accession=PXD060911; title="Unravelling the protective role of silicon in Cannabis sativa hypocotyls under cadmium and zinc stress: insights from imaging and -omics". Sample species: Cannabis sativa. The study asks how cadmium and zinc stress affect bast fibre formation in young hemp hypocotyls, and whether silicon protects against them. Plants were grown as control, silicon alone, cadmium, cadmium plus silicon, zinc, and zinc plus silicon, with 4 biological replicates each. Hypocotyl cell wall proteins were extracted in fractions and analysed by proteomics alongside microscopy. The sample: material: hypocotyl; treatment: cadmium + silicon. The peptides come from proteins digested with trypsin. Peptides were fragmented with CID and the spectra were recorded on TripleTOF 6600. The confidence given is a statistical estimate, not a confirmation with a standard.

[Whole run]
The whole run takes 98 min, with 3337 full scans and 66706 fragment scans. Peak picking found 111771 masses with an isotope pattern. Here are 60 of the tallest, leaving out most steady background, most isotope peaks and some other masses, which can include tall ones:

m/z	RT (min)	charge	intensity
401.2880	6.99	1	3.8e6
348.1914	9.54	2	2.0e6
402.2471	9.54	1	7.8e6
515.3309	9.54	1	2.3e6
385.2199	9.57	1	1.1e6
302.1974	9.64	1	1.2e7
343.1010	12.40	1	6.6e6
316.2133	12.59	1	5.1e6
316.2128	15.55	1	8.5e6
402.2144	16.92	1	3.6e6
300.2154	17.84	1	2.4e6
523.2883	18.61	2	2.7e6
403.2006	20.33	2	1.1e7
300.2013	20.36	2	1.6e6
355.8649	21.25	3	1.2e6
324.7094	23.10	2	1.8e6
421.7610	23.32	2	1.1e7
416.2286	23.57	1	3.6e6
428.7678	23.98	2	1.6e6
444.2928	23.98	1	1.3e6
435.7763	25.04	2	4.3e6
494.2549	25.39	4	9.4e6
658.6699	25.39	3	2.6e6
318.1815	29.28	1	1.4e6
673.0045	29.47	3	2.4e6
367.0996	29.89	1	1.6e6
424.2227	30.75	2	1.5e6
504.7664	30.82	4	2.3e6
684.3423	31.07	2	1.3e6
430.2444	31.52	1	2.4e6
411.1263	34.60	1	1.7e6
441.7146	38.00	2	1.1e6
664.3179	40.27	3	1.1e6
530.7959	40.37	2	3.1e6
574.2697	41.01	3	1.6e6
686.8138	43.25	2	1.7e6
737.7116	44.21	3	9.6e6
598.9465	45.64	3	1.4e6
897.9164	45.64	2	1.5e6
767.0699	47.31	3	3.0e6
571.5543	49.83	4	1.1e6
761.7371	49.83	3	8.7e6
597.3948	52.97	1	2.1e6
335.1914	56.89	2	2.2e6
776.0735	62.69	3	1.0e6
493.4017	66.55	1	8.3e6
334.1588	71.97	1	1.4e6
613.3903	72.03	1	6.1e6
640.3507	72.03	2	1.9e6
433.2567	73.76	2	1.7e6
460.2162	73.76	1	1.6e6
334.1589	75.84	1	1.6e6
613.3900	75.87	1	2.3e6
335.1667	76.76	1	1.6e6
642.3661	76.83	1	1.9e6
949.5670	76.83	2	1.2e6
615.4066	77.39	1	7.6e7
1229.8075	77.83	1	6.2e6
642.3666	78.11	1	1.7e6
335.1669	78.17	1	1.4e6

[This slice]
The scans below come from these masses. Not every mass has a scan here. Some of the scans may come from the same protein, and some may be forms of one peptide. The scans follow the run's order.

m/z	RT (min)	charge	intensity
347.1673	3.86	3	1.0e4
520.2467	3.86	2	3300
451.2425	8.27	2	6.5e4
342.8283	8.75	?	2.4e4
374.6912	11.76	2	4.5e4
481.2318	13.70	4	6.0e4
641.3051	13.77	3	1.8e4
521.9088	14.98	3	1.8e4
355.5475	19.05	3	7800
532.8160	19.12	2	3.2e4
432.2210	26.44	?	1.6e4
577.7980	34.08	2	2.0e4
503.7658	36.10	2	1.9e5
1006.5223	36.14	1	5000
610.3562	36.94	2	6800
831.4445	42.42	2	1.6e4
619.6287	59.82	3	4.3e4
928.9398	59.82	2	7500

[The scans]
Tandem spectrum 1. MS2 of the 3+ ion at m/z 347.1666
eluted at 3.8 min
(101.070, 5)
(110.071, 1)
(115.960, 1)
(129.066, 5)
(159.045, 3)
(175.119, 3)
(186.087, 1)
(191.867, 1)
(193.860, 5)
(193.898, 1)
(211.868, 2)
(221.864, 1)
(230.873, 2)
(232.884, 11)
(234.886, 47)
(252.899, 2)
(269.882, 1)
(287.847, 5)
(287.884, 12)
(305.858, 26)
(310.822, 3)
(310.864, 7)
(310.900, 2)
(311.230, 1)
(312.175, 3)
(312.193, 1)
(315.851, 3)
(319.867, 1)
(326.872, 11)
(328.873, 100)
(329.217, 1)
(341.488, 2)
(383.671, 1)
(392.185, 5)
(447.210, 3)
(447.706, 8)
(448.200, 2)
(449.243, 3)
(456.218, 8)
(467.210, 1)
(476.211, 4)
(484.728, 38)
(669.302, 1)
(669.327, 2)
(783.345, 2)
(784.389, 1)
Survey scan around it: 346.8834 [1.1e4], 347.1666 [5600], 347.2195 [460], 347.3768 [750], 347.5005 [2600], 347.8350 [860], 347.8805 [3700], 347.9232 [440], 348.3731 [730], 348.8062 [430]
Interpreted peaks: 484.728 y8²⁺; 447.706 y7-NH3²⁺; 456.218 y7²⁺; 392.185 y6²⁺; 101.070 a2; 129.066 b2; 476.211 y8-NH3²⁺; 175.119 y1; 312.175 y2; 449.243 y3; 341.488 precursor-NH3³⁺; 669.327 y5; 110.071 Imm-H; 383.671 y6-NH3²⁺
Rank 1: AGQNGYHHR
Probability correct: 0.99

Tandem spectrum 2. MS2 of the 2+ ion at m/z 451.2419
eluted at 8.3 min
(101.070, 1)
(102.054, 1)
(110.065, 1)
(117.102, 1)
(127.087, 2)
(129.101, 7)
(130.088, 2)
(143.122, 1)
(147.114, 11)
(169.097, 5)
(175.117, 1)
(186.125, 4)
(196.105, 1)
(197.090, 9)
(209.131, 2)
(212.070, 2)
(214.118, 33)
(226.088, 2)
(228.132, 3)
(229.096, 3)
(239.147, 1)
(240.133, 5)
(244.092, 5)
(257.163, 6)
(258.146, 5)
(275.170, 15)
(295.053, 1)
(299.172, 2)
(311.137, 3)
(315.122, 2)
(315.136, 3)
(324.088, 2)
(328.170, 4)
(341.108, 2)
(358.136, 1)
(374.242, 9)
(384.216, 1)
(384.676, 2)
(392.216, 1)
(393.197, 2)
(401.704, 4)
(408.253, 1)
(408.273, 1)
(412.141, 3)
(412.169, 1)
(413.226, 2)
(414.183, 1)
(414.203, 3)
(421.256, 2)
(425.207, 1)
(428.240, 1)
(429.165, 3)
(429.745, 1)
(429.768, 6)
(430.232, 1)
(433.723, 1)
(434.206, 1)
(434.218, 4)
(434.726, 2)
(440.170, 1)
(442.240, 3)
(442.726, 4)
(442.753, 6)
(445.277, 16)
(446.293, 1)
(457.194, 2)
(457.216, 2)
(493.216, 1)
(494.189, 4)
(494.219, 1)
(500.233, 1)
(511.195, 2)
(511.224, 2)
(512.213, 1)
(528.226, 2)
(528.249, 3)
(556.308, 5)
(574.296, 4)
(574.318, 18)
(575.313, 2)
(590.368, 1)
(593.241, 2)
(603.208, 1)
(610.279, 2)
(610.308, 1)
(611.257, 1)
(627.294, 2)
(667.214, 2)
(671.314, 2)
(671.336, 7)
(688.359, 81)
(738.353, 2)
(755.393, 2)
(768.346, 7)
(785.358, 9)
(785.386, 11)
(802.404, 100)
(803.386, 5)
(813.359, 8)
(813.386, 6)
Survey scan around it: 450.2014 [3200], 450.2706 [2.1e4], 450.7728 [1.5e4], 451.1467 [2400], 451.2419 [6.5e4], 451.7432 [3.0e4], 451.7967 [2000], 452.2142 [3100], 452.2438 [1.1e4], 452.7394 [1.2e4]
Interpreted peaks: 802.404 y7; 688.359 y6; 214.118 b2; 574.318 y5; 445.277 y4; 275.170 y2; 785.386 y7-NH3; 147.114 y1; 197.090 b2-NH3; 374.242 y3; 129.101 y1-H2O; 671.336 y6-NH3; 257.163 y2-H2O; 258.146 y2-NH3; 556.308 y5-H2O; 244.092 internal NE; 186.125 a2; 401.704 y7²⁺; 442.726 precursor-NH3²⁺; 442.240 precursor-H2O²⁺; 228.132 internal VQ; 311.137 b3-NH3; 130.088 y1-NH3; 299.172 internal AVQ; 393.197 y7-NH3²⁺; 610.279 b6-NH3; 101.070 Imm-Q; 102.054 Imm-E; 196.105 b2-H2O; 358.136 internal NNE; 440.170 b4-NH3
Rank 1: VNNEAVQK
Probability correct: 0.99

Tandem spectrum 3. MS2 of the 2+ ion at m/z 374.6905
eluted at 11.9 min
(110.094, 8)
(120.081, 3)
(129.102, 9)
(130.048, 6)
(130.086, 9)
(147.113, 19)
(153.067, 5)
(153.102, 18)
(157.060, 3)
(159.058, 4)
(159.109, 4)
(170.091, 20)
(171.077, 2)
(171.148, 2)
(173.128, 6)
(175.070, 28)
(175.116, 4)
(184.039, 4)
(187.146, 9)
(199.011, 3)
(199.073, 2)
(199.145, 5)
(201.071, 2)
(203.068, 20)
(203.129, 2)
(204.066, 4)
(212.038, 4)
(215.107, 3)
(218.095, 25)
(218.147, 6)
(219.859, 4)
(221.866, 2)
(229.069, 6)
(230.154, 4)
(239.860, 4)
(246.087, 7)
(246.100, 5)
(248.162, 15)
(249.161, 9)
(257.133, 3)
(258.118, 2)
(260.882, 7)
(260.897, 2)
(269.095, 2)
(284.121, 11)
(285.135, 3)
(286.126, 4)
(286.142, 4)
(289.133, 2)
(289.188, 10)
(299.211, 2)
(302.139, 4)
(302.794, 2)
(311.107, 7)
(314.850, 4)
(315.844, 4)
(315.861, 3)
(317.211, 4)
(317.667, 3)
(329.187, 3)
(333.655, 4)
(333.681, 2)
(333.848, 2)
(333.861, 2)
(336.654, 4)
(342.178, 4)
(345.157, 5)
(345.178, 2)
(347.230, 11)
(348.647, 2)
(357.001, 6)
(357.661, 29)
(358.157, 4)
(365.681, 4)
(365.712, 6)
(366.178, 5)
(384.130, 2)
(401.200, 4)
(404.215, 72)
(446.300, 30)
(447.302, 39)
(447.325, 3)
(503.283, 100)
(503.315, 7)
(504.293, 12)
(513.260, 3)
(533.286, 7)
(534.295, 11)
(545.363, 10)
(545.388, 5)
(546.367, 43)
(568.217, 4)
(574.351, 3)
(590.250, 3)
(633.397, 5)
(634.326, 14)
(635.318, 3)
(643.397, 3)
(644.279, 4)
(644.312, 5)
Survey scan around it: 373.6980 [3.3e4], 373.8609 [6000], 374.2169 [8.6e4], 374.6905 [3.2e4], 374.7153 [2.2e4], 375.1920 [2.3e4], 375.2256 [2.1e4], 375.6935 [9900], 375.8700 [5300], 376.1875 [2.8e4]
Interpreted peaks: 503.283 y5; 404.215 y4; 218.095 a2; 147.113 y1; 634.326 y6; 289.188 y3; 129.102 y1-H2O; 130.086 y1-NH3; 246.087 b2; 229.069 b2-NH3; 218.147 y2; 345.157 b3; 366.178 precursor-NH3²⁺; 286.142 internal VDA; 365.681 precursor-H2O²⁺; 317.667 y6²⁺
Rank 1: NMVDAAK
Probability correct: 0.99
Apparently also in the isolation window: DSVVVTK/2 at m/z 374.22, with 203.068 b2; 248.162 y2; 347.230 y3; 401.200 b4; 446.300 y4; 545.363 y5

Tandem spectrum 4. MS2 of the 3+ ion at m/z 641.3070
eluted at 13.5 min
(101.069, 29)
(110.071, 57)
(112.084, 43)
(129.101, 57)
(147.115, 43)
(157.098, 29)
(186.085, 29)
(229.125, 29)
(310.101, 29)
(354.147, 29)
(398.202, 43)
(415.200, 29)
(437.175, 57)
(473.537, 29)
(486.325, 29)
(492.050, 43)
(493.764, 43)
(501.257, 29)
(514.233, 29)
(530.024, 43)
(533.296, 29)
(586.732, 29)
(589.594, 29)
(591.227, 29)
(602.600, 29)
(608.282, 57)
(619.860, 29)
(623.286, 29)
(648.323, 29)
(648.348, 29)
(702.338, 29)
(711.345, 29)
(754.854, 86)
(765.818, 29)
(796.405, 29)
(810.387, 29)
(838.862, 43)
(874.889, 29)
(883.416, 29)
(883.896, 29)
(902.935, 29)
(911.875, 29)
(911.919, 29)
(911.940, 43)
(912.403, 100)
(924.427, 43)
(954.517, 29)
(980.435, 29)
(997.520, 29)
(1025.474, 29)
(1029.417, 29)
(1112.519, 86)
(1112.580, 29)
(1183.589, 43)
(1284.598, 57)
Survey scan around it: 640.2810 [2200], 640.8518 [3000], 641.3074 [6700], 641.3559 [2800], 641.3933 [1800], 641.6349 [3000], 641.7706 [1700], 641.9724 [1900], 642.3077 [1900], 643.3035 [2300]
Interpreted peaks: 754.854 y13²⁺; 1112.519 y9; 110.071 Imm-H; 129.101 a2; 608.282 y16³⁺; 1284.598 y11; 147.115 y1; 398.202 y6²⁺; 924.427 y7; 157.098 b2; 533.296 y4; 648.323 y5; 702.338 y12-H2O²⁺; 711.345 y12²⁺; 810.387 b8; 874.889 y15-NH3²⁺; 883.416 y15²⁺; 911.919 y16²⁺; 980.435 b10-H2O; 1025.474 y8
Rank 1: VGQESHTASTEFDRTEK
Probability correct: 0.99

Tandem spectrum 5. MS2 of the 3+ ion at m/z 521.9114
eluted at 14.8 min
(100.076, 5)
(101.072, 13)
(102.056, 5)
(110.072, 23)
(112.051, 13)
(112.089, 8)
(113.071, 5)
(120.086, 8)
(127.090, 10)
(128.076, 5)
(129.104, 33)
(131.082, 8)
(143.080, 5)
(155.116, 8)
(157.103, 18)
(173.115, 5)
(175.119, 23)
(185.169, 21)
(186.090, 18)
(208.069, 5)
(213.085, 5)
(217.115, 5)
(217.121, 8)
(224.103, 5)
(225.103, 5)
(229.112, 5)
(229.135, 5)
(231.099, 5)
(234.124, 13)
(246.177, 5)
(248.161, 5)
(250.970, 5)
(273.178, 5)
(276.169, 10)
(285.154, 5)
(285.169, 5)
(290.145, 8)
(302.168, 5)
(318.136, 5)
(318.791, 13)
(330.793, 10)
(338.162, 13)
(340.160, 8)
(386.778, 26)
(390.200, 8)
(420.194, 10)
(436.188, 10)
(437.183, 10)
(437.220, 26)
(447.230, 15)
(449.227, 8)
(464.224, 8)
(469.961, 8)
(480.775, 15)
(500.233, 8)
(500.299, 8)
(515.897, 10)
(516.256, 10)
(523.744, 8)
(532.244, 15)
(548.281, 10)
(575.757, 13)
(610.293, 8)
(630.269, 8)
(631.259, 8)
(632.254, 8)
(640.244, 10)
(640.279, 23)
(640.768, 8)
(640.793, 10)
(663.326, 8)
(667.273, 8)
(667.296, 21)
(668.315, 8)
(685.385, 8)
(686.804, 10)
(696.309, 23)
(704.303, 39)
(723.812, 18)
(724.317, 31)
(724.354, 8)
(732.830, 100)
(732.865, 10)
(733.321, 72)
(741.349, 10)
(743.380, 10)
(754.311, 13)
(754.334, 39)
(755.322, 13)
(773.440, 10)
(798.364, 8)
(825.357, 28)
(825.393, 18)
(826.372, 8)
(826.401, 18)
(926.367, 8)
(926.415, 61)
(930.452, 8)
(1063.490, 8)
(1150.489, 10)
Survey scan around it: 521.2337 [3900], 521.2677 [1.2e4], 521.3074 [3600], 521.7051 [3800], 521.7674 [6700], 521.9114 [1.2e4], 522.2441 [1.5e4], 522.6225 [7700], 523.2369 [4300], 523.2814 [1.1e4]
Compared with scan 4, the neutral mass is about 358.19 Da lighter. Shifted by that mass, divided by the ion's charge: scan 4's y5 to 290.145 (y2 here), y8 to 667.296 (y5 here), y9 to 754.334 (y6 here), y11 to 926.415 (y8 here), y12²⁺ to 532.244 (y9²⁺ here).
Interpreted peaks: 732.830 y13²⁺; 926.415 y8; 704.303 y12²⁺; 754.334 y6; 129.104 a2; 724.317 y13-NH3²⁺; 437.220 y3; 110.072 Imm-H; 175.119 y1; 640.279 y11²⁺; 667.296 y5; 723.812 y13-H2O²⁺; 532.244 y9²⁺; 101.072 Imm-Q; 575.757 y10²⁺; 420.194 y3-NH3; 515.897 precursor-H2O³⁺; 290.145 y2; 1063.490 y9; 285.154 b3
Rank 1: VGQESHTASTEFDR
Probability correct: 0.99

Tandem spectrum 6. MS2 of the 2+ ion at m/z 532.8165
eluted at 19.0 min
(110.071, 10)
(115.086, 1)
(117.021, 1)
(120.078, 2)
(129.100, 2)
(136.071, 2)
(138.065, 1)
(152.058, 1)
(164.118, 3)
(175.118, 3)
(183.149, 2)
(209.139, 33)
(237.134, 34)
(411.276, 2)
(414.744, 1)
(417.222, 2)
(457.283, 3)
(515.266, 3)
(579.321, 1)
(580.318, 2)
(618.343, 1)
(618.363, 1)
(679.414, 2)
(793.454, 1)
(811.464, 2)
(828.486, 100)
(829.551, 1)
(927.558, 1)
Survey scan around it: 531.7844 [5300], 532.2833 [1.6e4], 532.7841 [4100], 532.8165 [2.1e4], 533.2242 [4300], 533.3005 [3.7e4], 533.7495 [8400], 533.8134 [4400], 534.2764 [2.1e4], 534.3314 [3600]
Interpreted peaks: 828.486 y8; 237.134 b2; 209.139 a2; 110.071 Imm-H; 175.118 y1; 811.464 y8-NH3; 618.363 y6; 927.558 y9; 414.744 y8²⁺
Rank 1: HVPITIAGTR
Probability correct: 0.90

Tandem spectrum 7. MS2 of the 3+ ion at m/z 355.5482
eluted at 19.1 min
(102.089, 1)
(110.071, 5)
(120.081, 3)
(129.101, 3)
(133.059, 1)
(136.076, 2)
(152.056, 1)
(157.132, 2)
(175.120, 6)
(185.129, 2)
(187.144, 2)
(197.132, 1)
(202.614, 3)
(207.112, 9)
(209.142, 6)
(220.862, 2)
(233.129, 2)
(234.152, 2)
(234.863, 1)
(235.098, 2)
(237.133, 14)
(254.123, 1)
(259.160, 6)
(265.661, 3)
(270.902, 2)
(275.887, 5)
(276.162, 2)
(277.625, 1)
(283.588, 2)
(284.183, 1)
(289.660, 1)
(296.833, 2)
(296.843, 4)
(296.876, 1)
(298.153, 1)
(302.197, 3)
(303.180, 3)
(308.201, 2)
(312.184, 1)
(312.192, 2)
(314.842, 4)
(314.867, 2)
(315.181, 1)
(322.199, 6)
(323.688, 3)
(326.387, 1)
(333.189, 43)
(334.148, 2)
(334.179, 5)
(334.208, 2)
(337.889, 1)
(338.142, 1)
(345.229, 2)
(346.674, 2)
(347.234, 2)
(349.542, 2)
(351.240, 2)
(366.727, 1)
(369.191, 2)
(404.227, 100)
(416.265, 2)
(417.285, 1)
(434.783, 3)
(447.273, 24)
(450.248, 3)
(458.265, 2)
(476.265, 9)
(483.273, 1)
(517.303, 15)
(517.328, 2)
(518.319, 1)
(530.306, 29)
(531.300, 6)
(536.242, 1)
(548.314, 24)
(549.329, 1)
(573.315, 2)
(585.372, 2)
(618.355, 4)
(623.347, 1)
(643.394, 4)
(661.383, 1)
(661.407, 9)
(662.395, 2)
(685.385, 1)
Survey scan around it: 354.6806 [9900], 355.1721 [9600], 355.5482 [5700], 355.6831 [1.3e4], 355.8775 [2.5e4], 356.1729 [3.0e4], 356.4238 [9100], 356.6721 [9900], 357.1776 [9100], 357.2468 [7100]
Same neutral mass as scan 6, at another charge and at about the same time. The peaks in common include that scan's b2, y1 and y6.
Interpreted peaks: 404.227 y4; 333.189 y3; 530.306 b5-H2O; 548.314 b5; 447.273 b4; 517.303 y5; 237.133 b2; 661.407 b6; 209.142 a2; 322.199 b6-H2O²⁺; 175.120 y1; 259.160 y5²⁺; 110.071 Imm-H; 618.355 y6; 643.394 b6-H2O; 265.661 b5-H2O²⁺; 202.614 y4²⁺; 185.129 internal IA; 276.162 y2; 312.192 internal PIT; 349.542 precursor-H2O³⁺; 315.181 y3-H2O; 366.727 b7²⁺
Rank 1: HVPITIAGTR
Probability correct: 0.99

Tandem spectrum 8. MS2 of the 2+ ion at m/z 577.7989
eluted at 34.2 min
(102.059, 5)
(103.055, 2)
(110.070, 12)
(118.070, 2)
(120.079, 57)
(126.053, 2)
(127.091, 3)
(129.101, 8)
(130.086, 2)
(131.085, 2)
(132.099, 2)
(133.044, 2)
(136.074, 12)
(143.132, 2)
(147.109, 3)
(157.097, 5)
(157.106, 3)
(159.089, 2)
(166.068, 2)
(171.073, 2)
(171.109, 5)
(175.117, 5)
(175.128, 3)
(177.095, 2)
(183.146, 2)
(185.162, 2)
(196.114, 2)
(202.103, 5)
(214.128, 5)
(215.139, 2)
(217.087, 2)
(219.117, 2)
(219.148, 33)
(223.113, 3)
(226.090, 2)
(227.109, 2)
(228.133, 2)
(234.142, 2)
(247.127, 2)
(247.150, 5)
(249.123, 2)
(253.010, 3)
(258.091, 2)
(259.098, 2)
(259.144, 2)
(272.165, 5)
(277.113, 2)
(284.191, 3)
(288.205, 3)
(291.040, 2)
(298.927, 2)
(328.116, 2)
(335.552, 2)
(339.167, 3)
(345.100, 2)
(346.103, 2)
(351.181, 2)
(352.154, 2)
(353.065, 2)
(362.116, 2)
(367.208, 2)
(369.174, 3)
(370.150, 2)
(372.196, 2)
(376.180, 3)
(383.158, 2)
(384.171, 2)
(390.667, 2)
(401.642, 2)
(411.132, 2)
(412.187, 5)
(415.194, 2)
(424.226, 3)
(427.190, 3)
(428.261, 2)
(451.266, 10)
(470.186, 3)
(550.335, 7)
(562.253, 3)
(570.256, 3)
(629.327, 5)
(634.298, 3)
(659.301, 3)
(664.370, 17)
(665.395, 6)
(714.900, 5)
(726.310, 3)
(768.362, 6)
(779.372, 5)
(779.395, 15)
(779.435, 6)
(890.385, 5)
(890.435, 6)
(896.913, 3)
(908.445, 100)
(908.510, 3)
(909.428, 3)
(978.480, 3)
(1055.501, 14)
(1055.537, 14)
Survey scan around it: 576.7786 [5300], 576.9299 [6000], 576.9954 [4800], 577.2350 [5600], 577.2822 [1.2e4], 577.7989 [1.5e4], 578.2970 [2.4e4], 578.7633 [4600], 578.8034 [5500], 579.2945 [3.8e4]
Interpreted peaks: 908.445 y7; 120.079 Imm-F; 219.148 a2; 664.370 y5; 779.395 y6; 1055.501 y8; 136.074 Imm-Y; 451.266 y3; 550.335 y4; 890.435 y7-H2O; 175.117 y1; 157.106 y1-H2O; 288.205 y2; 376.180 b3; 249.123 internal FE-CO; 277.113 internal FE
Rank 1: VFEDNVYIR
Probability correct: 0.99

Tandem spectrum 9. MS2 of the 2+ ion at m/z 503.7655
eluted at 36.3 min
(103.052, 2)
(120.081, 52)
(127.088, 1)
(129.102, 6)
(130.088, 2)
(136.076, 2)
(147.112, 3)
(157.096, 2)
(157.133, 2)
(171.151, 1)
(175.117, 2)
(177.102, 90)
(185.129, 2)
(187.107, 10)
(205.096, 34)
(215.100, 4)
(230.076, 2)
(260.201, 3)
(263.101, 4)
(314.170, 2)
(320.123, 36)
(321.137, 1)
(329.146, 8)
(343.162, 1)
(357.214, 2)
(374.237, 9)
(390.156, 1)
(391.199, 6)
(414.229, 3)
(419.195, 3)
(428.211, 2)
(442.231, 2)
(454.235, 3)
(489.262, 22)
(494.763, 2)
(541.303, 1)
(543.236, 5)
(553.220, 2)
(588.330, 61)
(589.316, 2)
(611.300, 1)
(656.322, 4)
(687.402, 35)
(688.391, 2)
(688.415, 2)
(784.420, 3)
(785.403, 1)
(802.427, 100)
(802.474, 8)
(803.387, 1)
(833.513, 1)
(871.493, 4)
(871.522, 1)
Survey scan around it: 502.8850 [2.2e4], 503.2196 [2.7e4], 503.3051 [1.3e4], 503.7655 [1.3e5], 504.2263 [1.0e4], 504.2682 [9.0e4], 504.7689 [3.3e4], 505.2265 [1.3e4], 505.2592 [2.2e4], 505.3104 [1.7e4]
Interpreted peaks: 802.427 y7; 177.102 a2; 588.330 y5; 120.081 Imm-F; 320.123 b3; 687.402 y6; 205.096 b2; 489.262 y4; 187.107 internal DV-CO; 374.237 y3; 329.146 internal VDN; 129.102 y1-H2O; 391.199 a4; 215.100 internal DV; 263.101 internal FD; 147.112 y1; 419.195 b4; 260.201 y2; 784.420 y7-H2O; 314.170 internal DVV; 442.231 internal VDNI; 357.214 y3-NH3; 428.211 internal VVDN; 230.076 internal DN; 130.088 y1-NH3; 494.763 precursor-H2O²⁺; 343.162 internal DNI; 785.403 y7-NH3
Rank 1: GFDVVDNIK
Probability correct: 0.99

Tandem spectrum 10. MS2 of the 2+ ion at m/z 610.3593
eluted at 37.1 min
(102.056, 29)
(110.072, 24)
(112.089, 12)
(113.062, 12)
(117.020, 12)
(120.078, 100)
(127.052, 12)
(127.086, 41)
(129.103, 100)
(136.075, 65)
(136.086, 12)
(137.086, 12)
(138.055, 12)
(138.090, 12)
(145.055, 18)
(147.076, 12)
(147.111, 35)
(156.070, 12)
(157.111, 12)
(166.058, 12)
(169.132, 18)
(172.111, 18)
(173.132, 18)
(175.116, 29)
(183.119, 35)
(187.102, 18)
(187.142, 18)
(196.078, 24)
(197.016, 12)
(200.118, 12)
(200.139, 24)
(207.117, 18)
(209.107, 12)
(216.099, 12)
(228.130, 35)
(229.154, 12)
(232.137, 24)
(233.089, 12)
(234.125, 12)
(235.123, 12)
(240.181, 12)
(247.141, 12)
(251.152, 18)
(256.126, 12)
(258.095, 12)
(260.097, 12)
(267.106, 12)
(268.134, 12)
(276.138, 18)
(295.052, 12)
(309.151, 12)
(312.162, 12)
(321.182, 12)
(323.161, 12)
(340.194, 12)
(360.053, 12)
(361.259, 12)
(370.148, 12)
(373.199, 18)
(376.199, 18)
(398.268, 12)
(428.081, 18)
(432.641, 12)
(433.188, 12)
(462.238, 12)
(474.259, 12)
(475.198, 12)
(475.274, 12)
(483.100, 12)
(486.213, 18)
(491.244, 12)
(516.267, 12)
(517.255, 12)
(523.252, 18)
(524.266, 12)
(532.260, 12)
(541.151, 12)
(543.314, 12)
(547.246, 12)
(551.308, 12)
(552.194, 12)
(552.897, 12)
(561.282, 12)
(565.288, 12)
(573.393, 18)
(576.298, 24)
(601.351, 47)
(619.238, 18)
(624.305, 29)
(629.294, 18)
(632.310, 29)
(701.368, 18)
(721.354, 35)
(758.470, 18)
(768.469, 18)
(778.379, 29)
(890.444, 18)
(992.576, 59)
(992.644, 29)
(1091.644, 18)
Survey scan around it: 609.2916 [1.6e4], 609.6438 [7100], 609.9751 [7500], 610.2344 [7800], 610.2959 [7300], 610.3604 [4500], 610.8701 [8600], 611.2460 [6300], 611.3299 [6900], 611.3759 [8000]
Interpreted peaks: 120.078 Imm-F; 992.576 y9; 601.351 precursor-H2O²⁺; 147.111 y1; 228.130 b2; 200.139 a2; 573.393 y5; 629.294 b6-H2O; 758.470 y7; 1091.644 y10; 462.238 b4
Rank 1: QVFSGQIVTIK
Probability correct: 0.95

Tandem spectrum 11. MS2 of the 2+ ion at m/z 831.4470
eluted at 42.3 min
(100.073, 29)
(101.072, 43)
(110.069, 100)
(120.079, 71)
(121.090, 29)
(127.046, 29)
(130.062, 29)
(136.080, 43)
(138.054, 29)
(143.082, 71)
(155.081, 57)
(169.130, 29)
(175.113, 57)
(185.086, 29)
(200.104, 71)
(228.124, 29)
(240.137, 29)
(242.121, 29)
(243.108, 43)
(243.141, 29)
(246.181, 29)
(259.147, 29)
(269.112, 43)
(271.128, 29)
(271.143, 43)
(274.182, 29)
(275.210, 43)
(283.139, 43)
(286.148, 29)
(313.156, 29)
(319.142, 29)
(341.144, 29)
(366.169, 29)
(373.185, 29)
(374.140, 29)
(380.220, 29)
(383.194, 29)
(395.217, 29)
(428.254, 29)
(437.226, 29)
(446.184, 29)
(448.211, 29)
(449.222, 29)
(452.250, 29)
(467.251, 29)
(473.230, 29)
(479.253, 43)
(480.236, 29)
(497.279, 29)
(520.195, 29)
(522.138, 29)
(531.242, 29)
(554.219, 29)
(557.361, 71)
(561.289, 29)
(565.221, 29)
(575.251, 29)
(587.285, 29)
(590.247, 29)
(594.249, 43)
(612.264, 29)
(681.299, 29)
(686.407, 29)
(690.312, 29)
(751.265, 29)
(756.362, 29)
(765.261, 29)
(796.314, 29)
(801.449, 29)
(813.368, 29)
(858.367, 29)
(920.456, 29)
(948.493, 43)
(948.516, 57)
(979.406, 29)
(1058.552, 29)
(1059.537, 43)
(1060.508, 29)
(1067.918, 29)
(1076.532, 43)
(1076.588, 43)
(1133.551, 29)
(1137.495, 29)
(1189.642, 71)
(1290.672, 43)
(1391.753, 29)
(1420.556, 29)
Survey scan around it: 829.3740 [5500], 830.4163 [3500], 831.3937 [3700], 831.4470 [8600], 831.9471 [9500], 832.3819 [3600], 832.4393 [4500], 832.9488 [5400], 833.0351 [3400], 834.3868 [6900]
Interpreted peaks: 120.079 Imm-F; 143.082 b2; 200.104 b3; 557.361 y5; 1189.642 y10; 101.072 Imm-Q; 271.143 b4; 948.493 y8; 1059.537 y9-NH3; 1290.672 y11; 246.181 y2; 473.230 b6; 686.407 y6; 801.449 y7; 1058.552 y9-H2O; 1391.753 y12
Rank 1: AAGATTIQFDEPTLVK
Probability correct: 0.99

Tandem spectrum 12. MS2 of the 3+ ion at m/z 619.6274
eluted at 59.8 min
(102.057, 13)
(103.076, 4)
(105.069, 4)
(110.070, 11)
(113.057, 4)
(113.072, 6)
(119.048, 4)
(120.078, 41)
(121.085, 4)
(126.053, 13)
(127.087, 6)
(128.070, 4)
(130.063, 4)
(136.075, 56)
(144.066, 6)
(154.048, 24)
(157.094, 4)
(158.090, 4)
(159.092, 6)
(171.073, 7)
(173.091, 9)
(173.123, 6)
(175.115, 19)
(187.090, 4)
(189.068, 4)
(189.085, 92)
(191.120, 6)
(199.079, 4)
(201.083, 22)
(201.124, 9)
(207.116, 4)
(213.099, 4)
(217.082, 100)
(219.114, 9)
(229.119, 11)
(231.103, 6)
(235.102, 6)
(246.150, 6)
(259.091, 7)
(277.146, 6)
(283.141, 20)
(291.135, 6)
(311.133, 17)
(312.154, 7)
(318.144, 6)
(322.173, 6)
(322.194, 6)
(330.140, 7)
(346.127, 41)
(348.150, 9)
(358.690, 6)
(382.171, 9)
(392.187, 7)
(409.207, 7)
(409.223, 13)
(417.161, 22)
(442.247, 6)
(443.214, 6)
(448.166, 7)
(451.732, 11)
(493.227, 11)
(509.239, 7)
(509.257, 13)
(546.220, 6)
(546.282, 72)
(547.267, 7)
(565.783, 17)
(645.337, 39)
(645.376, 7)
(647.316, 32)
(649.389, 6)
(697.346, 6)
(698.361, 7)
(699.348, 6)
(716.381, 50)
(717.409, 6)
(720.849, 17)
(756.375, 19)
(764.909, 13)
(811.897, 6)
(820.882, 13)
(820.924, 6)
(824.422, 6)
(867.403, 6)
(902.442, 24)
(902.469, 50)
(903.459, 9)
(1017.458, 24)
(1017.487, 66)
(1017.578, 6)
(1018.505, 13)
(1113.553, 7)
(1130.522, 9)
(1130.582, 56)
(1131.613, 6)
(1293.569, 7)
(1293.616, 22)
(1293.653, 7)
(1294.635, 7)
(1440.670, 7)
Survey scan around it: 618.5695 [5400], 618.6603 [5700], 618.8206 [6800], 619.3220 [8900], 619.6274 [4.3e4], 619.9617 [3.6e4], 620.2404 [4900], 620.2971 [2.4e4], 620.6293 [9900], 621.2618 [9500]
Interpreted peaks: 217.082 b2; 189.085 a2; 546.282 y4; 1017.487 y8; 1130.582 y9; 136.075 Imm-Y; 716.381 y6; 902.469 y7; 346.127 b3; 645.337 y5; 647.316 y10²⁺; 417.161 b4; 756.375 y12²⁺; 565.783 y9²⁺; 720.849 y11²⁺; 409.223 y3; 509.257 y8²⁺; 820.882 y13²⁺; 110.070 Imm-H; 229.119 internal LD; 451.732 y7²⁺; 201.124 internal LD-CO; 219.114 internal AF; 259.091 internal EE; 392.187 y3-NH3; 698.361 y6-H2O; 1113.553 y9-NH3; 1293.569 b11-H2O; 1293.653 y10; 159.092 Imm-W; 191.120 internal AF-CO; 358.690 y6²⁺; 443.214 y7-NH3²⁺; 546.220 b5-H2O; 699.348 y6-NH3; 811.897 y13-H2O²⁺; 158.090 y1-NH3
Rank 1: SEEAFYLDWAVHSFR
Probability correct: 0.99

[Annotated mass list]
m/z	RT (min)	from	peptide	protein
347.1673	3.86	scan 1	AGQNGYHHR	60S ribosomal protein L3 (A0A7J6FXX6)
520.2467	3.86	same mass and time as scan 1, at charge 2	AGQNGYHHR	60S ribosomal protein L3 (A0A7J6FXX6)
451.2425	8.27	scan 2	VNNEAVQK	5-methyltetrahydropteroyltriglutamate--homocysteine S-methyltransferase (A0A7J6FC53)
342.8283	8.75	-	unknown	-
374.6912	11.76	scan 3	NMVDAAK	5-methyltetrahydropteroyltriglutamate--homocysteine S-methyltransferase (A0A7J6FC53)
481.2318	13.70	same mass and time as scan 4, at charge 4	VGQESHTASTEFDRTEK	60S ribosomal protein L3 (A0A7J6FXX6)
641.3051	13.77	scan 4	VGQESHTASTEFDRTEK	60S ribosomal protein L3 (A0A7J6FXX6)
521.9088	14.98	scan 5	VGQESHTASTEFDR	60S ribosomal protein L3 (A0A7J6FXX6)
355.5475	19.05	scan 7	HVPITIAGTR	4-hydroxy-4-methyl-2-oxoglutarate aldolase (A0A7J6EP64)
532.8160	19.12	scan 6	HVPITIAGTR	4-hydroxy-4-methyl-2-oxoglutarate aldolase (A0A7J6EP64)
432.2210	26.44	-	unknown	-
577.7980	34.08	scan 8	VFEDNVYIR	4-hydroxy-4-methyl-2-oxoglutarate aldolase (A0A7J6EP64)
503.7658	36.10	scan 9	GFDVVDNIK	Peroxidase (A0A803QP32)
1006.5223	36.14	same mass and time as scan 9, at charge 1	GFDVVDNIK	Peroxidase (A0A803QP32)
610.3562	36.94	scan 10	QVFSGQIVTIK	4-hydroxy-4-methyl-2-oxoglutarate aldolase (A0A7J6EP64)
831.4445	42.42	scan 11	AAGATTIQFDEPTLVK	5-methyltetrahydropteroyltriglutamate--homocysteine S-methyltransferase (A0A7J6FC53)
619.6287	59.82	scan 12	SEEAFYLDWAVHSFR	5-methyltetrahydropteroyltriglutamate--homocysteine S-methyltransferase (A0A7J6FC53)
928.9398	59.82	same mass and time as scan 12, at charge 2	SEEAFYLDWAVHSFR	5-methyltetrahydropteroyltriglutamate--homocysteine S-methyltransferase (A0A7J6FC53)

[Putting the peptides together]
- Scans 1, 4 and 5: 3 peptides of 60S ribosomal protein L3 (G4B88_016991, A0A7J6FXX6). These scans cover residues 270-278 and 291-307 of its 389 residues.
- Scans 2, 3, 11 and 12: 4 peptides of 5-methyltetrahydropteroyltriglutamate--homocysteine S-methyltransferase (F8388_025887, A0A7J6FC53). These scans cover residues 197-212, 393-400, 618-632 and 749-755 of its 765 residues.
- Scans 6, 7, 8 and 10: 3 peptides of 4-hydroxy-4-methyl-2-oxoglutarate aldolase (G4B88_005180, A0A7J6EP64). These scans cover residues 104-123 and 202-211 of its 352 residues.